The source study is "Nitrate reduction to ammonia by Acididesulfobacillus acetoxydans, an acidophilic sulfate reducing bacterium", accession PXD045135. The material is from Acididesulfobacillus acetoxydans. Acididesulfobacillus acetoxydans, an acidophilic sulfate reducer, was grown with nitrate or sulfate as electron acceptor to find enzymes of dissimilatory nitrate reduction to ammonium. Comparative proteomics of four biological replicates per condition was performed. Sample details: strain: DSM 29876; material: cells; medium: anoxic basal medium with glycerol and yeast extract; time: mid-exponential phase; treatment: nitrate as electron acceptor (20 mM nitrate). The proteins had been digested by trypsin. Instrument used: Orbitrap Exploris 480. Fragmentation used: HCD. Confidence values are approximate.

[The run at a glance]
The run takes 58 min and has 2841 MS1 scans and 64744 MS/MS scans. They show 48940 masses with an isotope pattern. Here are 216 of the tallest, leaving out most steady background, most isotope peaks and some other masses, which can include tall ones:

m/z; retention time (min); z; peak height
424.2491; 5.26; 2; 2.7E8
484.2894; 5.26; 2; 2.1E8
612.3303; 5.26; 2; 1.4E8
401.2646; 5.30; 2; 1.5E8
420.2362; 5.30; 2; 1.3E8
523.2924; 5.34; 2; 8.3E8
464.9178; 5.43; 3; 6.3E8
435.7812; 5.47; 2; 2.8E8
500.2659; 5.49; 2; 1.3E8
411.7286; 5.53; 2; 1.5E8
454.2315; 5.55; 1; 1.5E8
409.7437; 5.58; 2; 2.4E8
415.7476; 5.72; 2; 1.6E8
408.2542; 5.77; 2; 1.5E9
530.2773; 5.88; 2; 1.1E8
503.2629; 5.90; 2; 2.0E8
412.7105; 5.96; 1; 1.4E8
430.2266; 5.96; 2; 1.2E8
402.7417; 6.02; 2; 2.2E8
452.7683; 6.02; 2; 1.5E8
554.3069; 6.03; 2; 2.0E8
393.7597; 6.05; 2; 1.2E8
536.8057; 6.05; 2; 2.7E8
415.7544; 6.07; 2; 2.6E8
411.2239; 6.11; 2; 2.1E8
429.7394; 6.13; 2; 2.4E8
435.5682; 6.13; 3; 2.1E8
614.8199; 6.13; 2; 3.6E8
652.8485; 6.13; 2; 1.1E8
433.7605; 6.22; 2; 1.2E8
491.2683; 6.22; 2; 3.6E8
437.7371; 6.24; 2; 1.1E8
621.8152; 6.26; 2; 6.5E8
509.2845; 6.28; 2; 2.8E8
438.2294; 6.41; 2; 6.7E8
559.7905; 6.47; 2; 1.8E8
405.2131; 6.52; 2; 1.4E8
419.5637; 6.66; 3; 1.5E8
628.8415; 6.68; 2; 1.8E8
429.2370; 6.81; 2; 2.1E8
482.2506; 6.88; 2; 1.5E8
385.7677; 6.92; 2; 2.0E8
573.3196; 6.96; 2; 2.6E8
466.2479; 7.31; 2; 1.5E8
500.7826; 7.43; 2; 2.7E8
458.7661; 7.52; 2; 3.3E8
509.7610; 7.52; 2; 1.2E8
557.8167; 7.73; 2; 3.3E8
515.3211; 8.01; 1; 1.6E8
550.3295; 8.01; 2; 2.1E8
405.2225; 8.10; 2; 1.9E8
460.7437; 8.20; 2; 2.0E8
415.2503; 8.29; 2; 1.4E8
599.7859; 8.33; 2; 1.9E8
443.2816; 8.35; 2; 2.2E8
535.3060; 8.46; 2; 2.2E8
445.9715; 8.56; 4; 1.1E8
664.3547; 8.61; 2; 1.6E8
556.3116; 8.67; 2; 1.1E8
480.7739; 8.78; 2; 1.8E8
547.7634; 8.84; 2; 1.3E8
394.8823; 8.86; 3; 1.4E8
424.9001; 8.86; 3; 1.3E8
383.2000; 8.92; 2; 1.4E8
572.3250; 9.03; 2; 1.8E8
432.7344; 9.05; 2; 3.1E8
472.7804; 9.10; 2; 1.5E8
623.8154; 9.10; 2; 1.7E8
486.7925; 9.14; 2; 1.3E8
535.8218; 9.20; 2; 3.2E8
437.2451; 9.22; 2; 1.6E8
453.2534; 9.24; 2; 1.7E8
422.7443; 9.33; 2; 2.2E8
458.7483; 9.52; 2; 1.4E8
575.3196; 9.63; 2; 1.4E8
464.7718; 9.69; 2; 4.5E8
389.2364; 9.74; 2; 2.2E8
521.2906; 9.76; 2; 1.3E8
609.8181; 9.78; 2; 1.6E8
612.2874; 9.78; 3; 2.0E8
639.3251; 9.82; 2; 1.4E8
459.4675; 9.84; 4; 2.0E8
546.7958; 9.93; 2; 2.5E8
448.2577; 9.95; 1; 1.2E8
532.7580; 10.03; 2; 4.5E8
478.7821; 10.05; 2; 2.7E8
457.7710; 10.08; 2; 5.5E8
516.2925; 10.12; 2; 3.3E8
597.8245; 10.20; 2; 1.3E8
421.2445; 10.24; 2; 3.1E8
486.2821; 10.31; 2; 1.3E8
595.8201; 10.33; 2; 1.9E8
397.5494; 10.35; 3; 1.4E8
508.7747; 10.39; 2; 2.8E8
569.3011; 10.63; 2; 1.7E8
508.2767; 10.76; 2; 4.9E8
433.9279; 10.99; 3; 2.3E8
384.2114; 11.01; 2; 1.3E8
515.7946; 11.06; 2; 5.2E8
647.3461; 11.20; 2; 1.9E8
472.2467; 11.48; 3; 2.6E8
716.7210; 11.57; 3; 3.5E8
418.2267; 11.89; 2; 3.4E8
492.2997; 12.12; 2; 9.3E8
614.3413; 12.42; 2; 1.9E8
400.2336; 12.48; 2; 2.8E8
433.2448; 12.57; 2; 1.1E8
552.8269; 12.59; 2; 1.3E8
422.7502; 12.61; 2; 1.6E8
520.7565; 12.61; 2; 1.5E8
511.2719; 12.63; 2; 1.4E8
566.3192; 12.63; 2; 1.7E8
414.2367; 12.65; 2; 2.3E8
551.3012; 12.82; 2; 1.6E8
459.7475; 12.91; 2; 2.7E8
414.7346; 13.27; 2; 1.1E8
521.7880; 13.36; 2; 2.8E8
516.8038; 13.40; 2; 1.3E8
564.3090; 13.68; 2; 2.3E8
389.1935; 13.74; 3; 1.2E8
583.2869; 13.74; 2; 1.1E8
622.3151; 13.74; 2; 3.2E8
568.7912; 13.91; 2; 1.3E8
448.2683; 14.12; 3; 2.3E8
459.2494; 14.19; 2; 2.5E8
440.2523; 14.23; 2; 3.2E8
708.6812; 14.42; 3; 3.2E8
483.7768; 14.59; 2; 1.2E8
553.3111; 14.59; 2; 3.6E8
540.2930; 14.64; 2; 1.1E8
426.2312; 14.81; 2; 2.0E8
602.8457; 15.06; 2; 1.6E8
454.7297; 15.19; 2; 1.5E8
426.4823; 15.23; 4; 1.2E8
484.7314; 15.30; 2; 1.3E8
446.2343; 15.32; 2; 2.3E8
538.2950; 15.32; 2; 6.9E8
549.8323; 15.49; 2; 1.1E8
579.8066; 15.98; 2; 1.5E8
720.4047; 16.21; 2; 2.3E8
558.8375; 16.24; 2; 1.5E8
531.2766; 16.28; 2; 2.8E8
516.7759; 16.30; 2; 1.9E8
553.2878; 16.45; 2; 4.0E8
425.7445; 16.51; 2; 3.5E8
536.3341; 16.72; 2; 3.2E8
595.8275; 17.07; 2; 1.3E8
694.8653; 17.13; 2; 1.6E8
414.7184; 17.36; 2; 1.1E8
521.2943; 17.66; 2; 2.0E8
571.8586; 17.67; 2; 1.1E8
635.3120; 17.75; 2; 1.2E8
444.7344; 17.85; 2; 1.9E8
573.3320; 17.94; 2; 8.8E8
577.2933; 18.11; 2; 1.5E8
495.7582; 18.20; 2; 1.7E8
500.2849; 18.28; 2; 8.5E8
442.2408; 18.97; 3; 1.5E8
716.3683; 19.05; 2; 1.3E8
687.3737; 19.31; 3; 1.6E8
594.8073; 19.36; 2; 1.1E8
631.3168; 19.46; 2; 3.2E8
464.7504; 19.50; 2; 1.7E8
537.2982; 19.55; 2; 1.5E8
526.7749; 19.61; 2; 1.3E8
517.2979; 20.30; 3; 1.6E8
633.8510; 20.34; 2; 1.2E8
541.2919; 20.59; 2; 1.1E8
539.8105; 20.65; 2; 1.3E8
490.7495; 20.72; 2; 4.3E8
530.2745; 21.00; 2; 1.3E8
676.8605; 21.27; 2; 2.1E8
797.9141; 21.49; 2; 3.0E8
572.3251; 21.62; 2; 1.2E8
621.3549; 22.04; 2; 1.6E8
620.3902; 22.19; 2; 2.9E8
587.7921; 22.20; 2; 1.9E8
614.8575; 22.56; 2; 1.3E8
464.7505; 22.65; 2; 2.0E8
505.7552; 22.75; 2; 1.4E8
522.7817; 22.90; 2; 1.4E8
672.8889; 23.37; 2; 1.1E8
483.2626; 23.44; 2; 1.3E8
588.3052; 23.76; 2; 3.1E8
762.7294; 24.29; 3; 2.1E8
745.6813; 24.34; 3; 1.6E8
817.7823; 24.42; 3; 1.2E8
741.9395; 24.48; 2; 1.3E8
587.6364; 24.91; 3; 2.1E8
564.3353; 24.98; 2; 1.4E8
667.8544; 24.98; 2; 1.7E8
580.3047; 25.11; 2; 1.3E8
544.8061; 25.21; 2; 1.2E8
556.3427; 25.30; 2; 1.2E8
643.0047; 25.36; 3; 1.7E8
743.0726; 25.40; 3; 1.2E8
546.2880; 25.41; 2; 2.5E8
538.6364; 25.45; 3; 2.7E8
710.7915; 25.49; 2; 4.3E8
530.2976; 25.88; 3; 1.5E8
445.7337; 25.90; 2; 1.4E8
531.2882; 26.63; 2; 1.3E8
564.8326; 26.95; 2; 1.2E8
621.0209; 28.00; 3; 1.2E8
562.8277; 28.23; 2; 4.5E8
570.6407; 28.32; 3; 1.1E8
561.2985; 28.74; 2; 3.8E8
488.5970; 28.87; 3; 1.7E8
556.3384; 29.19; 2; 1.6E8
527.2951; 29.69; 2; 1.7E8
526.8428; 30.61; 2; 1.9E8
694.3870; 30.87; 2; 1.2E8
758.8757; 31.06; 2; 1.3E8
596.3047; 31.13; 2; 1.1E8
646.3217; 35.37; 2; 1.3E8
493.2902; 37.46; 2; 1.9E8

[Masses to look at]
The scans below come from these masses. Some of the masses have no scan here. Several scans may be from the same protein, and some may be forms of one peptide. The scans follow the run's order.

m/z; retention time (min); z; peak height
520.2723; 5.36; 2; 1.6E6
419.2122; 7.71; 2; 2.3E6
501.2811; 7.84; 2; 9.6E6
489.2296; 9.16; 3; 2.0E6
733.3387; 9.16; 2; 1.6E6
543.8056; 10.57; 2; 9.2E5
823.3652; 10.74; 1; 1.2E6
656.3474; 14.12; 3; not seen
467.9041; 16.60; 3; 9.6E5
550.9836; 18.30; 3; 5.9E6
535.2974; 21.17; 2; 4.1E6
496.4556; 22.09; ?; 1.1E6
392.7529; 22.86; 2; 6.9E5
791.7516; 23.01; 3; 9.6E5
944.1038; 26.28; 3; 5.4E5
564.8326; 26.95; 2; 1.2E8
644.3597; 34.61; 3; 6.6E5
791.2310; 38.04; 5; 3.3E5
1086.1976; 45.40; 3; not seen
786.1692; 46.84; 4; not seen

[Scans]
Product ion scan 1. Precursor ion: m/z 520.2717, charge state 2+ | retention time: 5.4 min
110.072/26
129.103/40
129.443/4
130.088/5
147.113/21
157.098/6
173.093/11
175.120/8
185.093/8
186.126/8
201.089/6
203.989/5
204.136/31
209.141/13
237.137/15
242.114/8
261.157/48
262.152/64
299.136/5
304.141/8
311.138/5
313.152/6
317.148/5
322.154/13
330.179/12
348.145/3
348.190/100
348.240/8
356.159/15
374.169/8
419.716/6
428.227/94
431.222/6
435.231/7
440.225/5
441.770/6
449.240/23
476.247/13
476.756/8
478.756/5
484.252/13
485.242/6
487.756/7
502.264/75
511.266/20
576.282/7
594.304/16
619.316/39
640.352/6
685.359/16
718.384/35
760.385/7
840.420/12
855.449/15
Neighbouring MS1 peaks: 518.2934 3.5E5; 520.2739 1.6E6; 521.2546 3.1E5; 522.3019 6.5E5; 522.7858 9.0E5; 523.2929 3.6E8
Interpretation: SPHVNKDSR, 0.99
Annotated peaks: 110.072 (imm(H)), 157.098 (a2), 175.120 (y1), 185.093 (b2), 262.152 (y2), 304.141 (b3-H2O), 322.154 (b3), 419.716 (y7-NH3^2), 428.227 (y7^2), 476.756 (y8^2), 511.266 (prec-H2O^2), 619.316 (y5), 718.384 (y6), 760.385 (b7-H2O), 855.449 (y7)

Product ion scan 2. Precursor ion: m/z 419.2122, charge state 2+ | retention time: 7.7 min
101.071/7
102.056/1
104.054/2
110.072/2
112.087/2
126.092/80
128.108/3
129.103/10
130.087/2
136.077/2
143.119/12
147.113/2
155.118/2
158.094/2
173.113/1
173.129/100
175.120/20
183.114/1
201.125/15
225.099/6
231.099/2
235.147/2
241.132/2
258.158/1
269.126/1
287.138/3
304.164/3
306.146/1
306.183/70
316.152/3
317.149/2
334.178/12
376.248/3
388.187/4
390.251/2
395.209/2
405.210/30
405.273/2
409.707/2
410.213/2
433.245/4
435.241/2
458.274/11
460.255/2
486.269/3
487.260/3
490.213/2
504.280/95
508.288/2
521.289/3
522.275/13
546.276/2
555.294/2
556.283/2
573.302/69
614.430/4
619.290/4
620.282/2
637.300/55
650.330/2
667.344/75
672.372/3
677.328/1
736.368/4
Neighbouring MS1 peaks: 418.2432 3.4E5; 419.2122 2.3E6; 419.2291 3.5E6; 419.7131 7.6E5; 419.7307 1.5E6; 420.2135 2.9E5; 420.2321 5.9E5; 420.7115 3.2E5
Interpretation: TVDSLM(ox)R, 0.99
Annotated peaks: 104.054 (imm(M)), 112.087 (imm(R-NH3)), 158.094 (y1-NH3), 173.129 (a2), 175.120 (y1), 183.114 (b2-H2O), 201.125 (b2), 258.158 (y2-CH4SO), 316.152 (b3), 435.241 (y3), 458.274 (y4-CH4SO), 522.275 (y4), 573.302 (y5-CH4SO), 619.290 (y5-H2O), 637.300 (y5), 672.372 (y6-CH4SO), 736.368 (y6)

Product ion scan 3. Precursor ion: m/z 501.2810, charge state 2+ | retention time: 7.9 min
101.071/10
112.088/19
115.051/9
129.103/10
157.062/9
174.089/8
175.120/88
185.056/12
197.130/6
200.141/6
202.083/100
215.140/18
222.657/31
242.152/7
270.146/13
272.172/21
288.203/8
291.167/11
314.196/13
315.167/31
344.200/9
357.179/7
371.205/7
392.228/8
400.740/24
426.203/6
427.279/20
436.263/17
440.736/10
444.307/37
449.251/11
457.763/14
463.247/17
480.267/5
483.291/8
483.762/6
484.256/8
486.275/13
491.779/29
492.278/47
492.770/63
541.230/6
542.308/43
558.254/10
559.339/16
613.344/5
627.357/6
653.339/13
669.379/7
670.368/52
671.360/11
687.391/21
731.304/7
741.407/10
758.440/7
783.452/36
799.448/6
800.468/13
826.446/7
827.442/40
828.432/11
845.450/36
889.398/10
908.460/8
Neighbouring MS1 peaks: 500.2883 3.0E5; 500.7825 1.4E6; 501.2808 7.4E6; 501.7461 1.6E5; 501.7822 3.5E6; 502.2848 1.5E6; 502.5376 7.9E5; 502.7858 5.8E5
Interpretation: SNLQDIRR, 0.99
Annotated peaks: 101.071 (imm(Q)), 112.088 (imm(R-NH3)), 174.089 (a2), 175.120 (y1), 185.056 (b2-NH3), 202.083 (b2), 242.152 (internal-LQ), 314.196 (y2-NH3), 315.167 (b3), 344.200 (y5^2), 357.179 (internal-LQD), 392.228 (y6-NH3^2), 400.740 (y6^2), 426.203 (b4-NH3), 427.279 (y3-NH3), 444.307 (y3), 449.251 (y7-NH3^2), 457.763 (y7^2), 492.278 (prec-H2O^2), 492.770 (prec-NH3^2), 541.230 (b5-NH3), 542.308 (y4-NH3), 558.254 (b5), 559.339 (y4), 669.379 (y5-H2O), 670.368 (y5-NH3), 687.391 (y5), 783.452 (y6-NH3), 799.448 (a7), 800.468 (y6), 827.442 (b7)

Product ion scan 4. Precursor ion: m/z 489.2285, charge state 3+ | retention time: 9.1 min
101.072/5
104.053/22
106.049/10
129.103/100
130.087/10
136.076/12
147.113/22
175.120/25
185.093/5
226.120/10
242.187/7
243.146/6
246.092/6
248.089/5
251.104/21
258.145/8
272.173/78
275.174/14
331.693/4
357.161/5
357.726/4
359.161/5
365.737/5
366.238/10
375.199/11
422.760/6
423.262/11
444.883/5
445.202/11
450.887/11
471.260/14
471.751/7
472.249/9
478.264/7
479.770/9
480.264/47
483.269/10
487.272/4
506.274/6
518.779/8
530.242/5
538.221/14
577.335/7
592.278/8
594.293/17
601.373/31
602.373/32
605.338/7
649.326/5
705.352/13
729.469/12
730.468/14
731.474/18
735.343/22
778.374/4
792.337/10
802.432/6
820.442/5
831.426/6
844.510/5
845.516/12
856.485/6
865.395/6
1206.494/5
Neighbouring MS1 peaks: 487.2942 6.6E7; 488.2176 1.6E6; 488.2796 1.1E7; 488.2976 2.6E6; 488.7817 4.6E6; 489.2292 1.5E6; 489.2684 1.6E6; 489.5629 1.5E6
Interpretation: DYKGHSEEEMIK, 0.99
Annotated peaks: 104.053 (imm(M)), 129.103 (y1-H2O), 130.087 (y1-NH3), 136.076 (imm(Y)), 147.113 (y1), 242.187 (y2-H2O), 251.104 (a2), 450.887 (y11^3), 530.242 (y9^2), 538.221 (b9^2), 594.293 (y10^2), 649.326 (y5), 778.374 (y6), 865.395 (y7), 1206.494 (b10)

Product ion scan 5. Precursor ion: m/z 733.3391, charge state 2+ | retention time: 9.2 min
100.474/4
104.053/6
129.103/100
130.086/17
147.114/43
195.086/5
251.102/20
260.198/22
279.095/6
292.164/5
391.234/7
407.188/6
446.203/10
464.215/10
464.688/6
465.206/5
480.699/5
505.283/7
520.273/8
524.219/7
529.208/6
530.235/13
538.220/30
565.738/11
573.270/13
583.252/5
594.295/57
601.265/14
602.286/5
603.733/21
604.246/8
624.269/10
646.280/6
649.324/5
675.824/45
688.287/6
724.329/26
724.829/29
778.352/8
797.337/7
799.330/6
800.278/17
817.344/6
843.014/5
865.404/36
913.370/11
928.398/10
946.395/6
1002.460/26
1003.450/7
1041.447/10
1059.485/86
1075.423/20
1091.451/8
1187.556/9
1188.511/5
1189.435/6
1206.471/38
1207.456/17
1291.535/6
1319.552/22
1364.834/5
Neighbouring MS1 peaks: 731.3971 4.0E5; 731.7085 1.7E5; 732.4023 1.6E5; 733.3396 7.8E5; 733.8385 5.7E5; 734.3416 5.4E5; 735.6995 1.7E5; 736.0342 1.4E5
Same neutral mass as scan 4, in a different charge state and at about the same time. Recurring here: that scan's b9^2, b10, y1, y5, y7, y9^2 and y10^2.
Interpretation: DYKGHSEEEMIK, 0.99
Annotated peaks: 104.053 (imm(M)), 129.103 (y1-H2O), 130.086 (y1-NH3), 147.114 (y1), 195.086 (internal-GH), 251.102 (a2), 260.198 (y2), 279.095 (b2), 292.164 (internal-YK), 391.234 (y3), 407.188 (b3), 446.203 (b4-H2O), 464.215 (b4), 464.688 (b8-H2O^2), 520.273 (y4), 529.208 (b9-H2O^2), 530.235 (y9^2), 538.220 (b9^2), 583.252 (b5-H2O), 594.295 (y10^2), 601.265 (b5), 603.733 (b10^2), 649.324 (y5), 675.824 (y11^2), 724.329 (prec-H2O^2), 724.829 (prec-NH3^2), 778.352 (y6), 799.330 (b7-H2O), 817.344 (b7), 865.404 (y7), 928.398 (b8-H2O), 946.395 (b8), 1002.460 (y8), 1041.447 (y9-H2O), 1059.485 (y9), 1075.423 (b9), 1187.556 (y10), 1189.435 (b10-NH3), 1206.471 (b10), 1319.552 (b11)

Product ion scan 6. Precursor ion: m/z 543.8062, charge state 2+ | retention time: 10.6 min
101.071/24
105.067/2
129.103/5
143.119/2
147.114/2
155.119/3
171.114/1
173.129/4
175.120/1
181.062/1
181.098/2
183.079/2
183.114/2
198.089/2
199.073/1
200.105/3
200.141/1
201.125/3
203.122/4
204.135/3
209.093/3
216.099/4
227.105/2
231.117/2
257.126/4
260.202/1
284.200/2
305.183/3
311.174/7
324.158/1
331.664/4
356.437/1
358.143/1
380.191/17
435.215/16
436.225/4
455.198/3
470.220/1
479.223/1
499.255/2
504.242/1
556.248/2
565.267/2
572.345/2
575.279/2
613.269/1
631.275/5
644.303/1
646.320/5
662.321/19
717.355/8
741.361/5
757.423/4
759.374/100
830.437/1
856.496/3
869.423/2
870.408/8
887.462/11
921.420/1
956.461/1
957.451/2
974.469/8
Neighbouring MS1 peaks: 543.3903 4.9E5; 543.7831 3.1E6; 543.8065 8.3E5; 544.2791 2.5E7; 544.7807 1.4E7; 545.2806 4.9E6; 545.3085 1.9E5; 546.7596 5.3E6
Interpretation: VMVGGAPVTQK, 0.90
Annotated peaks: 101.071 (imm(Q)), 129.103 (y1-H2O), 147.114 (y1), 203.122 (a2), 231.117 (b2), 572.345 (y5), 757.423 (y8), 856.496 (y9)
Probable second peptide in the scan: AQGLAAAEAER (2+), giving 175.120 (y1), 200.105 (b2), 257.126 (b3), 504.242 (y4), 575.279 (y5), 646.320 (y6), 717.355 (y7), 830.437 (y8), 887.462 (y9)

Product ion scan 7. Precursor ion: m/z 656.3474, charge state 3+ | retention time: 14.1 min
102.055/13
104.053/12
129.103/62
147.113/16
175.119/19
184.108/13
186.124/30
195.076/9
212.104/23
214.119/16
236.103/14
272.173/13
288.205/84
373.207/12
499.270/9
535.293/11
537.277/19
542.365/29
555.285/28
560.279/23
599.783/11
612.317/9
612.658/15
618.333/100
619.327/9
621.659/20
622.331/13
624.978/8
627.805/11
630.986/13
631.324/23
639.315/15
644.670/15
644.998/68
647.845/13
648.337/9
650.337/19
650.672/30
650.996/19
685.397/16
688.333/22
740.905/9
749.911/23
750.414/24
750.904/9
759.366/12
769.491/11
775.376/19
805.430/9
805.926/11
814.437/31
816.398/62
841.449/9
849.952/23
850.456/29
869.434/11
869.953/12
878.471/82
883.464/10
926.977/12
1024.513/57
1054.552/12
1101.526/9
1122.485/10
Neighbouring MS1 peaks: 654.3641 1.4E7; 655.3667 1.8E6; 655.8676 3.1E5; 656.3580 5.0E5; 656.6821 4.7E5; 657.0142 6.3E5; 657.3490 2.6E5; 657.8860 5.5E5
Interpretation: NPGAEESRDLEINPGLKK, 0.99
Annotated peaks: 102.055 (imm(E)), 129.103 (y1-H2O), 147.113 (y1), 184.108 (a2), 195.076 (b2-NH3), 212.104 (b2), 542.365 (y5), 618.333 (y17^3), 650.337 (prec-H2O^3), 650.672 (prec-NH3^3), 685.397 (y12^2), 740.905 (y13-H2O^2), 749.911 (y13^2), 750.414 (y13^2 isotope), 769.491 (y7), 805.430 (y14-H2O^2), 805.926 (y14-NH3^2), 814.437 (y14^2), 841.449 (y15-NH3^2), 849.952 (y15^2), 850.456 (y15^2 isotope), 869.953 (y16-NH3^2), 878.471 (y16^2), 926.977 (y17^2)

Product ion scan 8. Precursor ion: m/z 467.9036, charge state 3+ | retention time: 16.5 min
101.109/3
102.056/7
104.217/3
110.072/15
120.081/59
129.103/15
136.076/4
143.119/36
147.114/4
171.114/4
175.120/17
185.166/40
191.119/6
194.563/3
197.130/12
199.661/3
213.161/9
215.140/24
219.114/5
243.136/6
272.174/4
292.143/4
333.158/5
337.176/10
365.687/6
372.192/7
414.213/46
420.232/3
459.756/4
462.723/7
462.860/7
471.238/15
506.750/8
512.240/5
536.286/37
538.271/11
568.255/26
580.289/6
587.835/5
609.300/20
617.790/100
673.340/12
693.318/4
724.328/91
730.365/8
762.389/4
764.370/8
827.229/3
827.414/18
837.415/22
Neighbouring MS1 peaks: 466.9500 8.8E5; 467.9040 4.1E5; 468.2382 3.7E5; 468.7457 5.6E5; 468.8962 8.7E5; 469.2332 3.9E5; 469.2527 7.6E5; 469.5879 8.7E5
Interpretation: ELFANPGHPYTR, 0.99
Annotated peaks: 102.056 (a1), 110.072 (imm(H)), 120.081 (imm(F)), 136.076 (imm(Y)), 175.120 (y1), 215.140 (a2), 243.136 (b2), 292.143 (internal-PGH), 333.158 (internal-FAN), 337.176 (y5^2), 365.687 (y6^2), 372.192 (b3-H2O), 414.213 (y7^2), 462.723 (y8-NH3^2), 471.238 (y8^2), 506.750 (y9^2), 536.286 (y4), 580.289 (y10^2), 673.340 (y5), 730.365 (y6), 827.414 (y7)

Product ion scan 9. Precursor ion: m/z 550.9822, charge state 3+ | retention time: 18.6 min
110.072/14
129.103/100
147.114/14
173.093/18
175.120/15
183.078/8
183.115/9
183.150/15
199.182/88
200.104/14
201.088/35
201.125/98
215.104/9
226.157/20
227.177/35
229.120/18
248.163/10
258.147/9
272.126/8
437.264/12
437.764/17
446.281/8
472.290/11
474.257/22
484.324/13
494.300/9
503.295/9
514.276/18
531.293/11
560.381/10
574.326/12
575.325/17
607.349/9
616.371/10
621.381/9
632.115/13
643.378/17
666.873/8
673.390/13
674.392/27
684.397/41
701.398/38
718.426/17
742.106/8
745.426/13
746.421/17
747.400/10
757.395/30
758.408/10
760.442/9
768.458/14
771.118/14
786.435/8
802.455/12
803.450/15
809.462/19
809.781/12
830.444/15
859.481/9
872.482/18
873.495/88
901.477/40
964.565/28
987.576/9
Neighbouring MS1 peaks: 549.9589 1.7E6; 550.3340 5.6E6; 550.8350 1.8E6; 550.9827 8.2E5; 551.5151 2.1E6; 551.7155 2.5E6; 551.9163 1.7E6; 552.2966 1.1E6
Interpretation: RTGAQVSGPIPLPTEK, 0.90
Annotated peaks: 129.103 (y1-H2O), 147.114 (y1), 229.120 (y4-NH3^2), 258.147 (y2-H2O), 474.257 (y4), 514.276 (b5), 684.397 (y6), 757.395 (b8)

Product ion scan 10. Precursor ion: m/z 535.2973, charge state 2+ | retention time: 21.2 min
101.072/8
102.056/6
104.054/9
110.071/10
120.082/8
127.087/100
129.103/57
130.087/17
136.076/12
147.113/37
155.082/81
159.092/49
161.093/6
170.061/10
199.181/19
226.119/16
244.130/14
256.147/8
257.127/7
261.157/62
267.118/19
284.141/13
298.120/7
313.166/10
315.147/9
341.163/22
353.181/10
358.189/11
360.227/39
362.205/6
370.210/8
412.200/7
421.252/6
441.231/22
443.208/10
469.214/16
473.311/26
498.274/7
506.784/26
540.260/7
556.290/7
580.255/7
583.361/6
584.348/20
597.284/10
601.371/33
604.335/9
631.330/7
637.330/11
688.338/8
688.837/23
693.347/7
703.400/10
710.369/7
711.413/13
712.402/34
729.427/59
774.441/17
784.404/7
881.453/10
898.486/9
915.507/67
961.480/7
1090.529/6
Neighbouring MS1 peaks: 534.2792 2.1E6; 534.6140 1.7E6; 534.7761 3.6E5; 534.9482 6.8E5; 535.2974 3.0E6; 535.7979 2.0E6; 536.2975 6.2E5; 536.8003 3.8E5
Interpretation: GPWQQIVNK, 0.99
Annotated peaks: 101.072 (imm(Q)), 127.087 (a2), 129.103 (y1-H2O), 130.087 (y1-NH3), 147.113 (y1), 155.082 (b2), 159.092 (imm(W)), 244.130 (y2-NH3), 256.147 (internal-PW-CO), 257.127 (internal-QQ), 261.157 (y2), 284.141 (internal-PW), 313.166 (a3), 315.147 (internal-WQ), 341.163 (b3), 360.227 (y3), 370.210 (internal-QQI), 412.200 (internal-PWQ), 443.208 (internal-WQQ), 473.311 (y4), 498.274 (y8-NH3^2), 506.784 (y8^2), 540.260 (internal-PWQQ), 556.290 (internal-WQQI), 580.255 (b5-NH3), 584.348 (y5-NH3), 597.284 (b5), 601.371 (y5), 693.347 (b6-NH3), 710.369 (b6), 712.402 (y6-NH3), 729.427 (y6), 898.486 (y7-NH3), 915.507 (y7)
Probable second peptide in the scan: MYAVIETGGK (2+), giving 362.205 (y4), 604.335 (y6), 703.400 (y7), 774.441 (y8)

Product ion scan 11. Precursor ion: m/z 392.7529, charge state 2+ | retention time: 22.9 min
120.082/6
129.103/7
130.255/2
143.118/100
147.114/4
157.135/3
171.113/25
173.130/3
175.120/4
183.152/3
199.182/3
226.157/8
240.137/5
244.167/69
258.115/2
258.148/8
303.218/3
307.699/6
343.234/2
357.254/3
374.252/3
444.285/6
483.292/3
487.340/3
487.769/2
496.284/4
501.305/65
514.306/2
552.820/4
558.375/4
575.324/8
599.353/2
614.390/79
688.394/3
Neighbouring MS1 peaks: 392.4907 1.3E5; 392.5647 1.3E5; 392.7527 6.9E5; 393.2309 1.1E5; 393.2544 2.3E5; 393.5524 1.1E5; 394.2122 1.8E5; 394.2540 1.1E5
Interpretation: GLLGSLPK, 0.99
Annotated peaks: 129.103 (y1-H2O), 143.118 (a2), 147.114 (y1), 171.113 (b2), 226.157 (y2-H2O), 240.137 (internal-LGS-H2O), 244.167 (y2), 258.148 (internal-LGS), 307.699 (y6^2), 357.254 (y3), 444.285 (y4), 483.292 (y5-H2O), 501.305 (y5), 614.390 (y6)

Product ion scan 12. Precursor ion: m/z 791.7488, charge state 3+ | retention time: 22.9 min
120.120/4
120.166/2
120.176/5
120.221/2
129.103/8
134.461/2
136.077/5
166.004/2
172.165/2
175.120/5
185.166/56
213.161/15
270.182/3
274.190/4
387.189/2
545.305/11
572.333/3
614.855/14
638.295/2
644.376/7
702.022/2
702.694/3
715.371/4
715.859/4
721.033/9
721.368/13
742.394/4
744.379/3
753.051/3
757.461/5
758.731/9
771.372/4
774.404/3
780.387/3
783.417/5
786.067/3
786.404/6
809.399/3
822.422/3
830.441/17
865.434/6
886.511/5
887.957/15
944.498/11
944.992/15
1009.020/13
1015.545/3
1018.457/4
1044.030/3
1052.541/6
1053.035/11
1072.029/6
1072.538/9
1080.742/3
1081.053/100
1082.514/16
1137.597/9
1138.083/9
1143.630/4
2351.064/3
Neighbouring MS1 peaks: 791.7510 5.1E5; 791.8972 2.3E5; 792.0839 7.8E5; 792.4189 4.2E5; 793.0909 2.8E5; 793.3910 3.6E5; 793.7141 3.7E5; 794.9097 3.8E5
Interpretation: VIGSELDGSRTDKEELVGEALR, 0.99
Annotated peaks: 175.120 (y1), 185.166 (a2), 213.161 (b2), 270.182 (b3), 387.189 (internal-KEE), 545.305 (y5), 572.333 (y10^2), 644.376 (y6), 702.022 (y19^3), 721.033 (y20^3), 721.368 (y20^3 isotope), 744.379 (b14^2), 757.461 (y7), 758.731 (y21^3), 786.067 (prec-NH3^3), 786.404 (prec-NH3^3 isotope), 830.441 (y15^2), 865.434 (b16^2), 886.511 (y8), 887.957 (y16^2), 944.498 (y17^2), 944.992 (y17^2 isotope), 1009.020 (y18^2), 1015.545 (y9), 1044.030 (y19-NH3^2), 1052.541 (y19^2), 1053.035 (y19^2 isotope), 1072.029 (y20-H2O^2), 1072.538 (y20-NH3^2), 1081.053 (y20^2), 1137.597 (y21^2), 1143.630 (y10)

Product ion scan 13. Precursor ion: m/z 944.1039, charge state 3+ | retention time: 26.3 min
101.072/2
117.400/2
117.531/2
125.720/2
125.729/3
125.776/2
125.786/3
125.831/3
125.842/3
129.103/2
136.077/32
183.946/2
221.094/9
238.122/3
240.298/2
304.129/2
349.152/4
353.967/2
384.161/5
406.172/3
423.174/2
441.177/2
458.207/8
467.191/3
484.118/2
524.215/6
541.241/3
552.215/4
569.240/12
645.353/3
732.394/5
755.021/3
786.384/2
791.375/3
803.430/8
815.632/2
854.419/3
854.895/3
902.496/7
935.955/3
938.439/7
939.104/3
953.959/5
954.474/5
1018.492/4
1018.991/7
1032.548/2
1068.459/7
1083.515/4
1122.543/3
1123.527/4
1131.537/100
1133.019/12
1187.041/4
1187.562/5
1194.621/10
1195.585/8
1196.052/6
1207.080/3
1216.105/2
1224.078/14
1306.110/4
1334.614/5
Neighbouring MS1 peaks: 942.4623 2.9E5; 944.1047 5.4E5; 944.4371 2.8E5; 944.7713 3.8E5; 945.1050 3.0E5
Interpretation: YGYGQPEEAERSGPDYEVASVEELR, 0.90
Annotated peaks: 101.072 (imm(Q)), 136.077 (imm(Y)), 221.094 (b2), 349.152 (internal-YGQ), 384.161 (b3), 406.172 (internal-GYGQ), 423.174 (b4-H2O), 441.177 (b4), 541.241 (a5), 552.215 (b5-NH3), 569.240 (b5), 645.353 (y5), 732.394 (y6), 803.430 (y7), 902.496 (y8), 938.439 (prec-NH3^3), 953.959 (y17^2), 1018.492 (y18^2), 1018.991 (y18^2 isotope), 1122.543 (y20-H2O^2), 1131.537 (y20^2), 1187.041 (y21-NH3^2), 1194.621 (y10), 1195.585 (y21^2), 1224.078 (y22^2)

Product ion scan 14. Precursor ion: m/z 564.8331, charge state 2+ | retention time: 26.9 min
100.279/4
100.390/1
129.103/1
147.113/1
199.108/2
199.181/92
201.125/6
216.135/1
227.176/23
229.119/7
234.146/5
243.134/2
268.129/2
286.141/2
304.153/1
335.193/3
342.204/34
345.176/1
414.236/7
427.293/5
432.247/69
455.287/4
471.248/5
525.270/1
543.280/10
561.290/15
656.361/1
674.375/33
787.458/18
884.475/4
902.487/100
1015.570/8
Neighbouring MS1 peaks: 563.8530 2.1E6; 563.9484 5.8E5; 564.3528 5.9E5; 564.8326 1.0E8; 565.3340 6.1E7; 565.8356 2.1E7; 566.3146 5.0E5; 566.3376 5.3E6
Interpretation: LIDILEPTSK, 0.99
Annotated peaks: 129.103 (y1-H2O), 147.113 (y1), 199.108 (internal-PT), 199.181 (a2), 201.125 (internal-ID-CO), 216.135 (y2-H2O), 227.176 (b2), 229.119 (internal-ID), 234.146 (y2), 243.134 (internal-LE), 268.129 (internal-PTS-H2O), 286.141 (internal-PTS), 335.193 (y3), 342.204 (b3), 414.236 (y4-H2O), 427.293 (a4), 432.247 (y4), 455.287 (b4), 471.248 (internal-DILE), 543.280 (y5-H2O), 561.290 (y5), 656.361 (y6-H2O), 674.375 (y6), 787.458 (y7), 884.475 (y8-H2O), 902.487 (y8), 1015.570 (y9)

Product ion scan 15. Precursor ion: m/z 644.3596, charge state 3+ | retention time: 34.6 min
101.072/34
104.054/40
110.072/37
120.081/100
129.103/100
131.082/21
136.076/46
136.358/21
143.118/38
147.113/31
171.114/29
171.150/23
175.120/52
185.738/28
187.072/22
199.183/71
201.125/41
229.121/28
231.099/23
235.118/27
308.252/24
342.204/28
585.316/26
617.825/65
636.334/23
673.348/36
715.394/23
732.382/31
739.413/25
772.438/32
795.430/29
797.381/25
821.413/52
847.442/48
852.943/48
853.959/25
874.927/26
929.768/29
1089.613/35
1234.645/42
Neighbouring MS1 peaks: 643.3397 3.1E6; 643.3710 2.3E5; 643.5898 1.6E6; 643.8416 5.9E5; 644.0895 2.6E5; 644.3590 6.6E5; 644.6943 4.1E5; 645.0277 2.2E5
Interpretation: LIDILEPTSKTVDSLMR, 0.90
Annotated peaks: 104.054 (imm(M)), 175.120 (y1), 199.183 (a2), 342.204 (b3), 617.825 (y11^2), 673.348 (y12-H2O^2), 795.430 (y14^2), 821.413 (y7), 852.943 (y15^2), 1234.645 (y11)

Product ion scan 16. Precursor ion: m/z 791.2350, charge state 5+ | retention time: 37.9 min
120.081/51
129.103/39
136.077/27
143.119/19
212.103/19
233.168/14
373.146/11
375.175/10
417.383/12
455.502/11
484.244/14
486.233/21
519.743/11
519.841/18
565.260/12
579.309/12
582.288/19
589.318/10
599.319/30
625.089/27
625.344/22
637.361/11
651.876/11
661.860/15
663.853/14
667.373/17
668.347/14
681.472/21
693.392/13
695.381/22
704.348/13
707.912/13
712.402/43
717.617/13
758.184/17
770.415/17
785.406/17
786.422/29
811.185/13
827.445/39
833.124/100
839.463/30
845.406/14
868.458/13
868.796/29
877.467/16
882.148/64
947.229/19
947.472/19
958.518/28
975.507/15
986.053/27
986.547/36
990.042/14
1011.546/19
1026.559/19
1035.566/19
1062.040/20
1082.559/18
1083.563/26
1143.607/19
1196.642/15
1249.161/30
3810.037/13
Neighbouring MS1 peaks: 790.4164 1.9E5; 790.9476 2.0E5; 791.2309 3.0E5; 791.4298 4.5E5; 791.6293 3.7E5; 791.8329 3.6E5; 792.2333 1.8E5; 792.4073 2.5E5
Interpretation: SGNNLIIPADSLLFPNSEVTLAHYKLWQEKIQANK, 0.90
Annotated peaks: 120.081 (imm(F)), 129.103 (y1-H2O), 136.077 (imm(Y)), 212.103 (internal-PN), 373.146 (b4), 484.244 (internal-PADSL), 486.233 (b5), 582.288 (b6-NH3), 599.319 (b6), 693.392 (y11^2), 695.381 (b7-NH3), 712.402 (b7), 833.124 (y21^3), 882.148 (y22^3), 958.518 (y8), 986.053 (y16^2), 986.547 (y25^3), 1026.559 (y17-H2O^2), 1035.566 (y17^2), 1082.559 (b11), 1143.607 (y19^2), 1249.161 (y21^2)

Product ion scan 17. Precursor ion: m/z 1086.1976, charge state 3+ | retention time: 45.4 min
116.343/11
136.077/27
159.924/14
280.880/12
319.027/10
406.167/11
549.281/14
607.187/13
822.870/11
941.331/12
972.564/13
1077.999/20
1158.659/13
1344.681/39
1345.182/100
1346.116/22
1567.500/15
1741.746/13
Interpretation: YGYGQPEEAERSGPDYEVASVEELRSLLL, 0.60
Annotated peaks: 136.077 (imm(Y)), 972.564 (y8), 1158.659 (y10), 1344.681 (y24^2), 1345.182 (y24^2 isotope)

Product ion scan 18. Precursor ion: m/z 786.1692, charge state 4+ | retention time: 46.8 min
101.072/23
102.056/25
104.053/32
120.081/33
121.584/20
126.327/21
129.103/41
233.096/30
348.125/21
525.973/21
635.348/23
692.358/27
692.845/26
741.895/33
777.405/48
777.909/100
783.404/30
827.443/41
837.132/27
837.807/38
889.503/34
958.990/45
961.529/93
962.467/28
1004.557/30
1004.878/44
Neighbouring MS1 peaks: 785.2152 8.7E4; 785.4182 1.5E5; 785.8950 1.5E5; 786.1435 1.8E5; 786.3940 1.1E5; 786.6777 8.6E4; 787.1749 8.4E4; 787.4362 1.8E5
Interpretation: no confident match

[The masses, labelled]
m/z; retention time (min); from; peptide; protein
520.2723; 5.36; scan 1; SPHVNKDSR; rpsJ
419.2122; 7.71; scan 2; TVDSLM(ox)R; rpsJ
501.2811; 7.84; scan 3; SNLQDIRR; histidine kinase (A0A8S0X5Q2)
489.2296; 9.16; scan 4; DYKGHSEEEMIK; histidine kinase (A0A8S0X5Q2)
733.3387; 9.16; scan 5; DYKGHSEEEMIK; histidine kinase (A0A8S0X5Q2)
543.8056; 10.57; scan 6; VMVGGAPVTQK; Cobalamin (Vitamin B12)-binding domain protein (A0A8S0WNL6)
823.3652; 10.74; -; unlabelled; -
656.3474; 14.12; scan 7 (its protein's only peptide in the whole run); NPGAEESRDLEINPGLKK; bis(5'-nucleosyl)-tetraphosphatase (symmetrical) (A0A8S0Y1B5) (rests on one peptide)
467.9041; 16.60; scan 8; ELFANPGHPYTR; ABC transporter (A0A8S0XWI3)
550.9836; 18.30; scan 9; RTGAQVSGPIPLPTEK; rpsJ
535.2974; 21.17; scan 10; GPWQQIVNK; Bacterial extracellular solute-binding protein (A0A8S0X0J7)
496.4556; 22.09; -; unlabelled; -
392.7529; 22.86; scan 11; GLLGSLPK; ABC transporter (A0A8S0XWI3)
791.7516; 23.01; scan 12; VIGSELDGSRTDKEELVGEALR; 5'-nucleotidase (A0A8S0XY23)
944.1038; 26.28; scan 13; YGYGQPEEAERSGPDYEVASVEELR; 5'-nucleotidase (A0A8S0XY23)
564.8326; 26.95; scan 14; LIDILEPTSK; rpsJ
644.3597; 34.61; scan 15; LIDILEPTSKTVDSLMR; rpsJ
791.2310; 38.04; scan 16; SGNNLIIPADSLLFPNSEVTLAHYKLWQEKIQANK; Bacterial extracellular solute-binding protein (A0A8S0X0J7)
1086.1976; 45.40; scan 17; YGYGQPEEAERSGPDYEVASVEELRSLLL (uncertain); 5'-nucleotidase (A0A8S0XY23), if the peptide is right
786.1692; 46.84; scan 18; unlabelled; -

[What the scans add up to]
- Scans 1, 2, 9, 14 and 15: 5 peptides of Small ribosomal subunit protein uS10 (rpsJ, A0A8S0X3J1). These scans cover residues 30-45, 53-61 and 72-88 of its 101 residues.
- Scans 3, 4 and 5: 2 peptides of histidine kinase (DEACI_2520, A0A8S0X5Q2). These scans cover residues 75-86 and 223-230 of its 378 residues.
- Scans 8 and 11: 2 peptides of ABC transporter (DEACI_1385, A0A8S0XWI3). These scans cover residues 243-262 of its 338 residues.
- Scans 10 and 16: 2 peptides of Bacterial extracellular solute-binding protein (DEACI_3300, A0A8S0X0J7). These scans cover residues 75-83 and 356-390 of its 390 residues.
- Scans 12 and 13: 2 peptides of 5'-nucleotidase (DEACI_2595, A0A8S0XY23). These scans cover residues 132-153 and 188-212 of its 216 residues. Scan 17 may belong here too.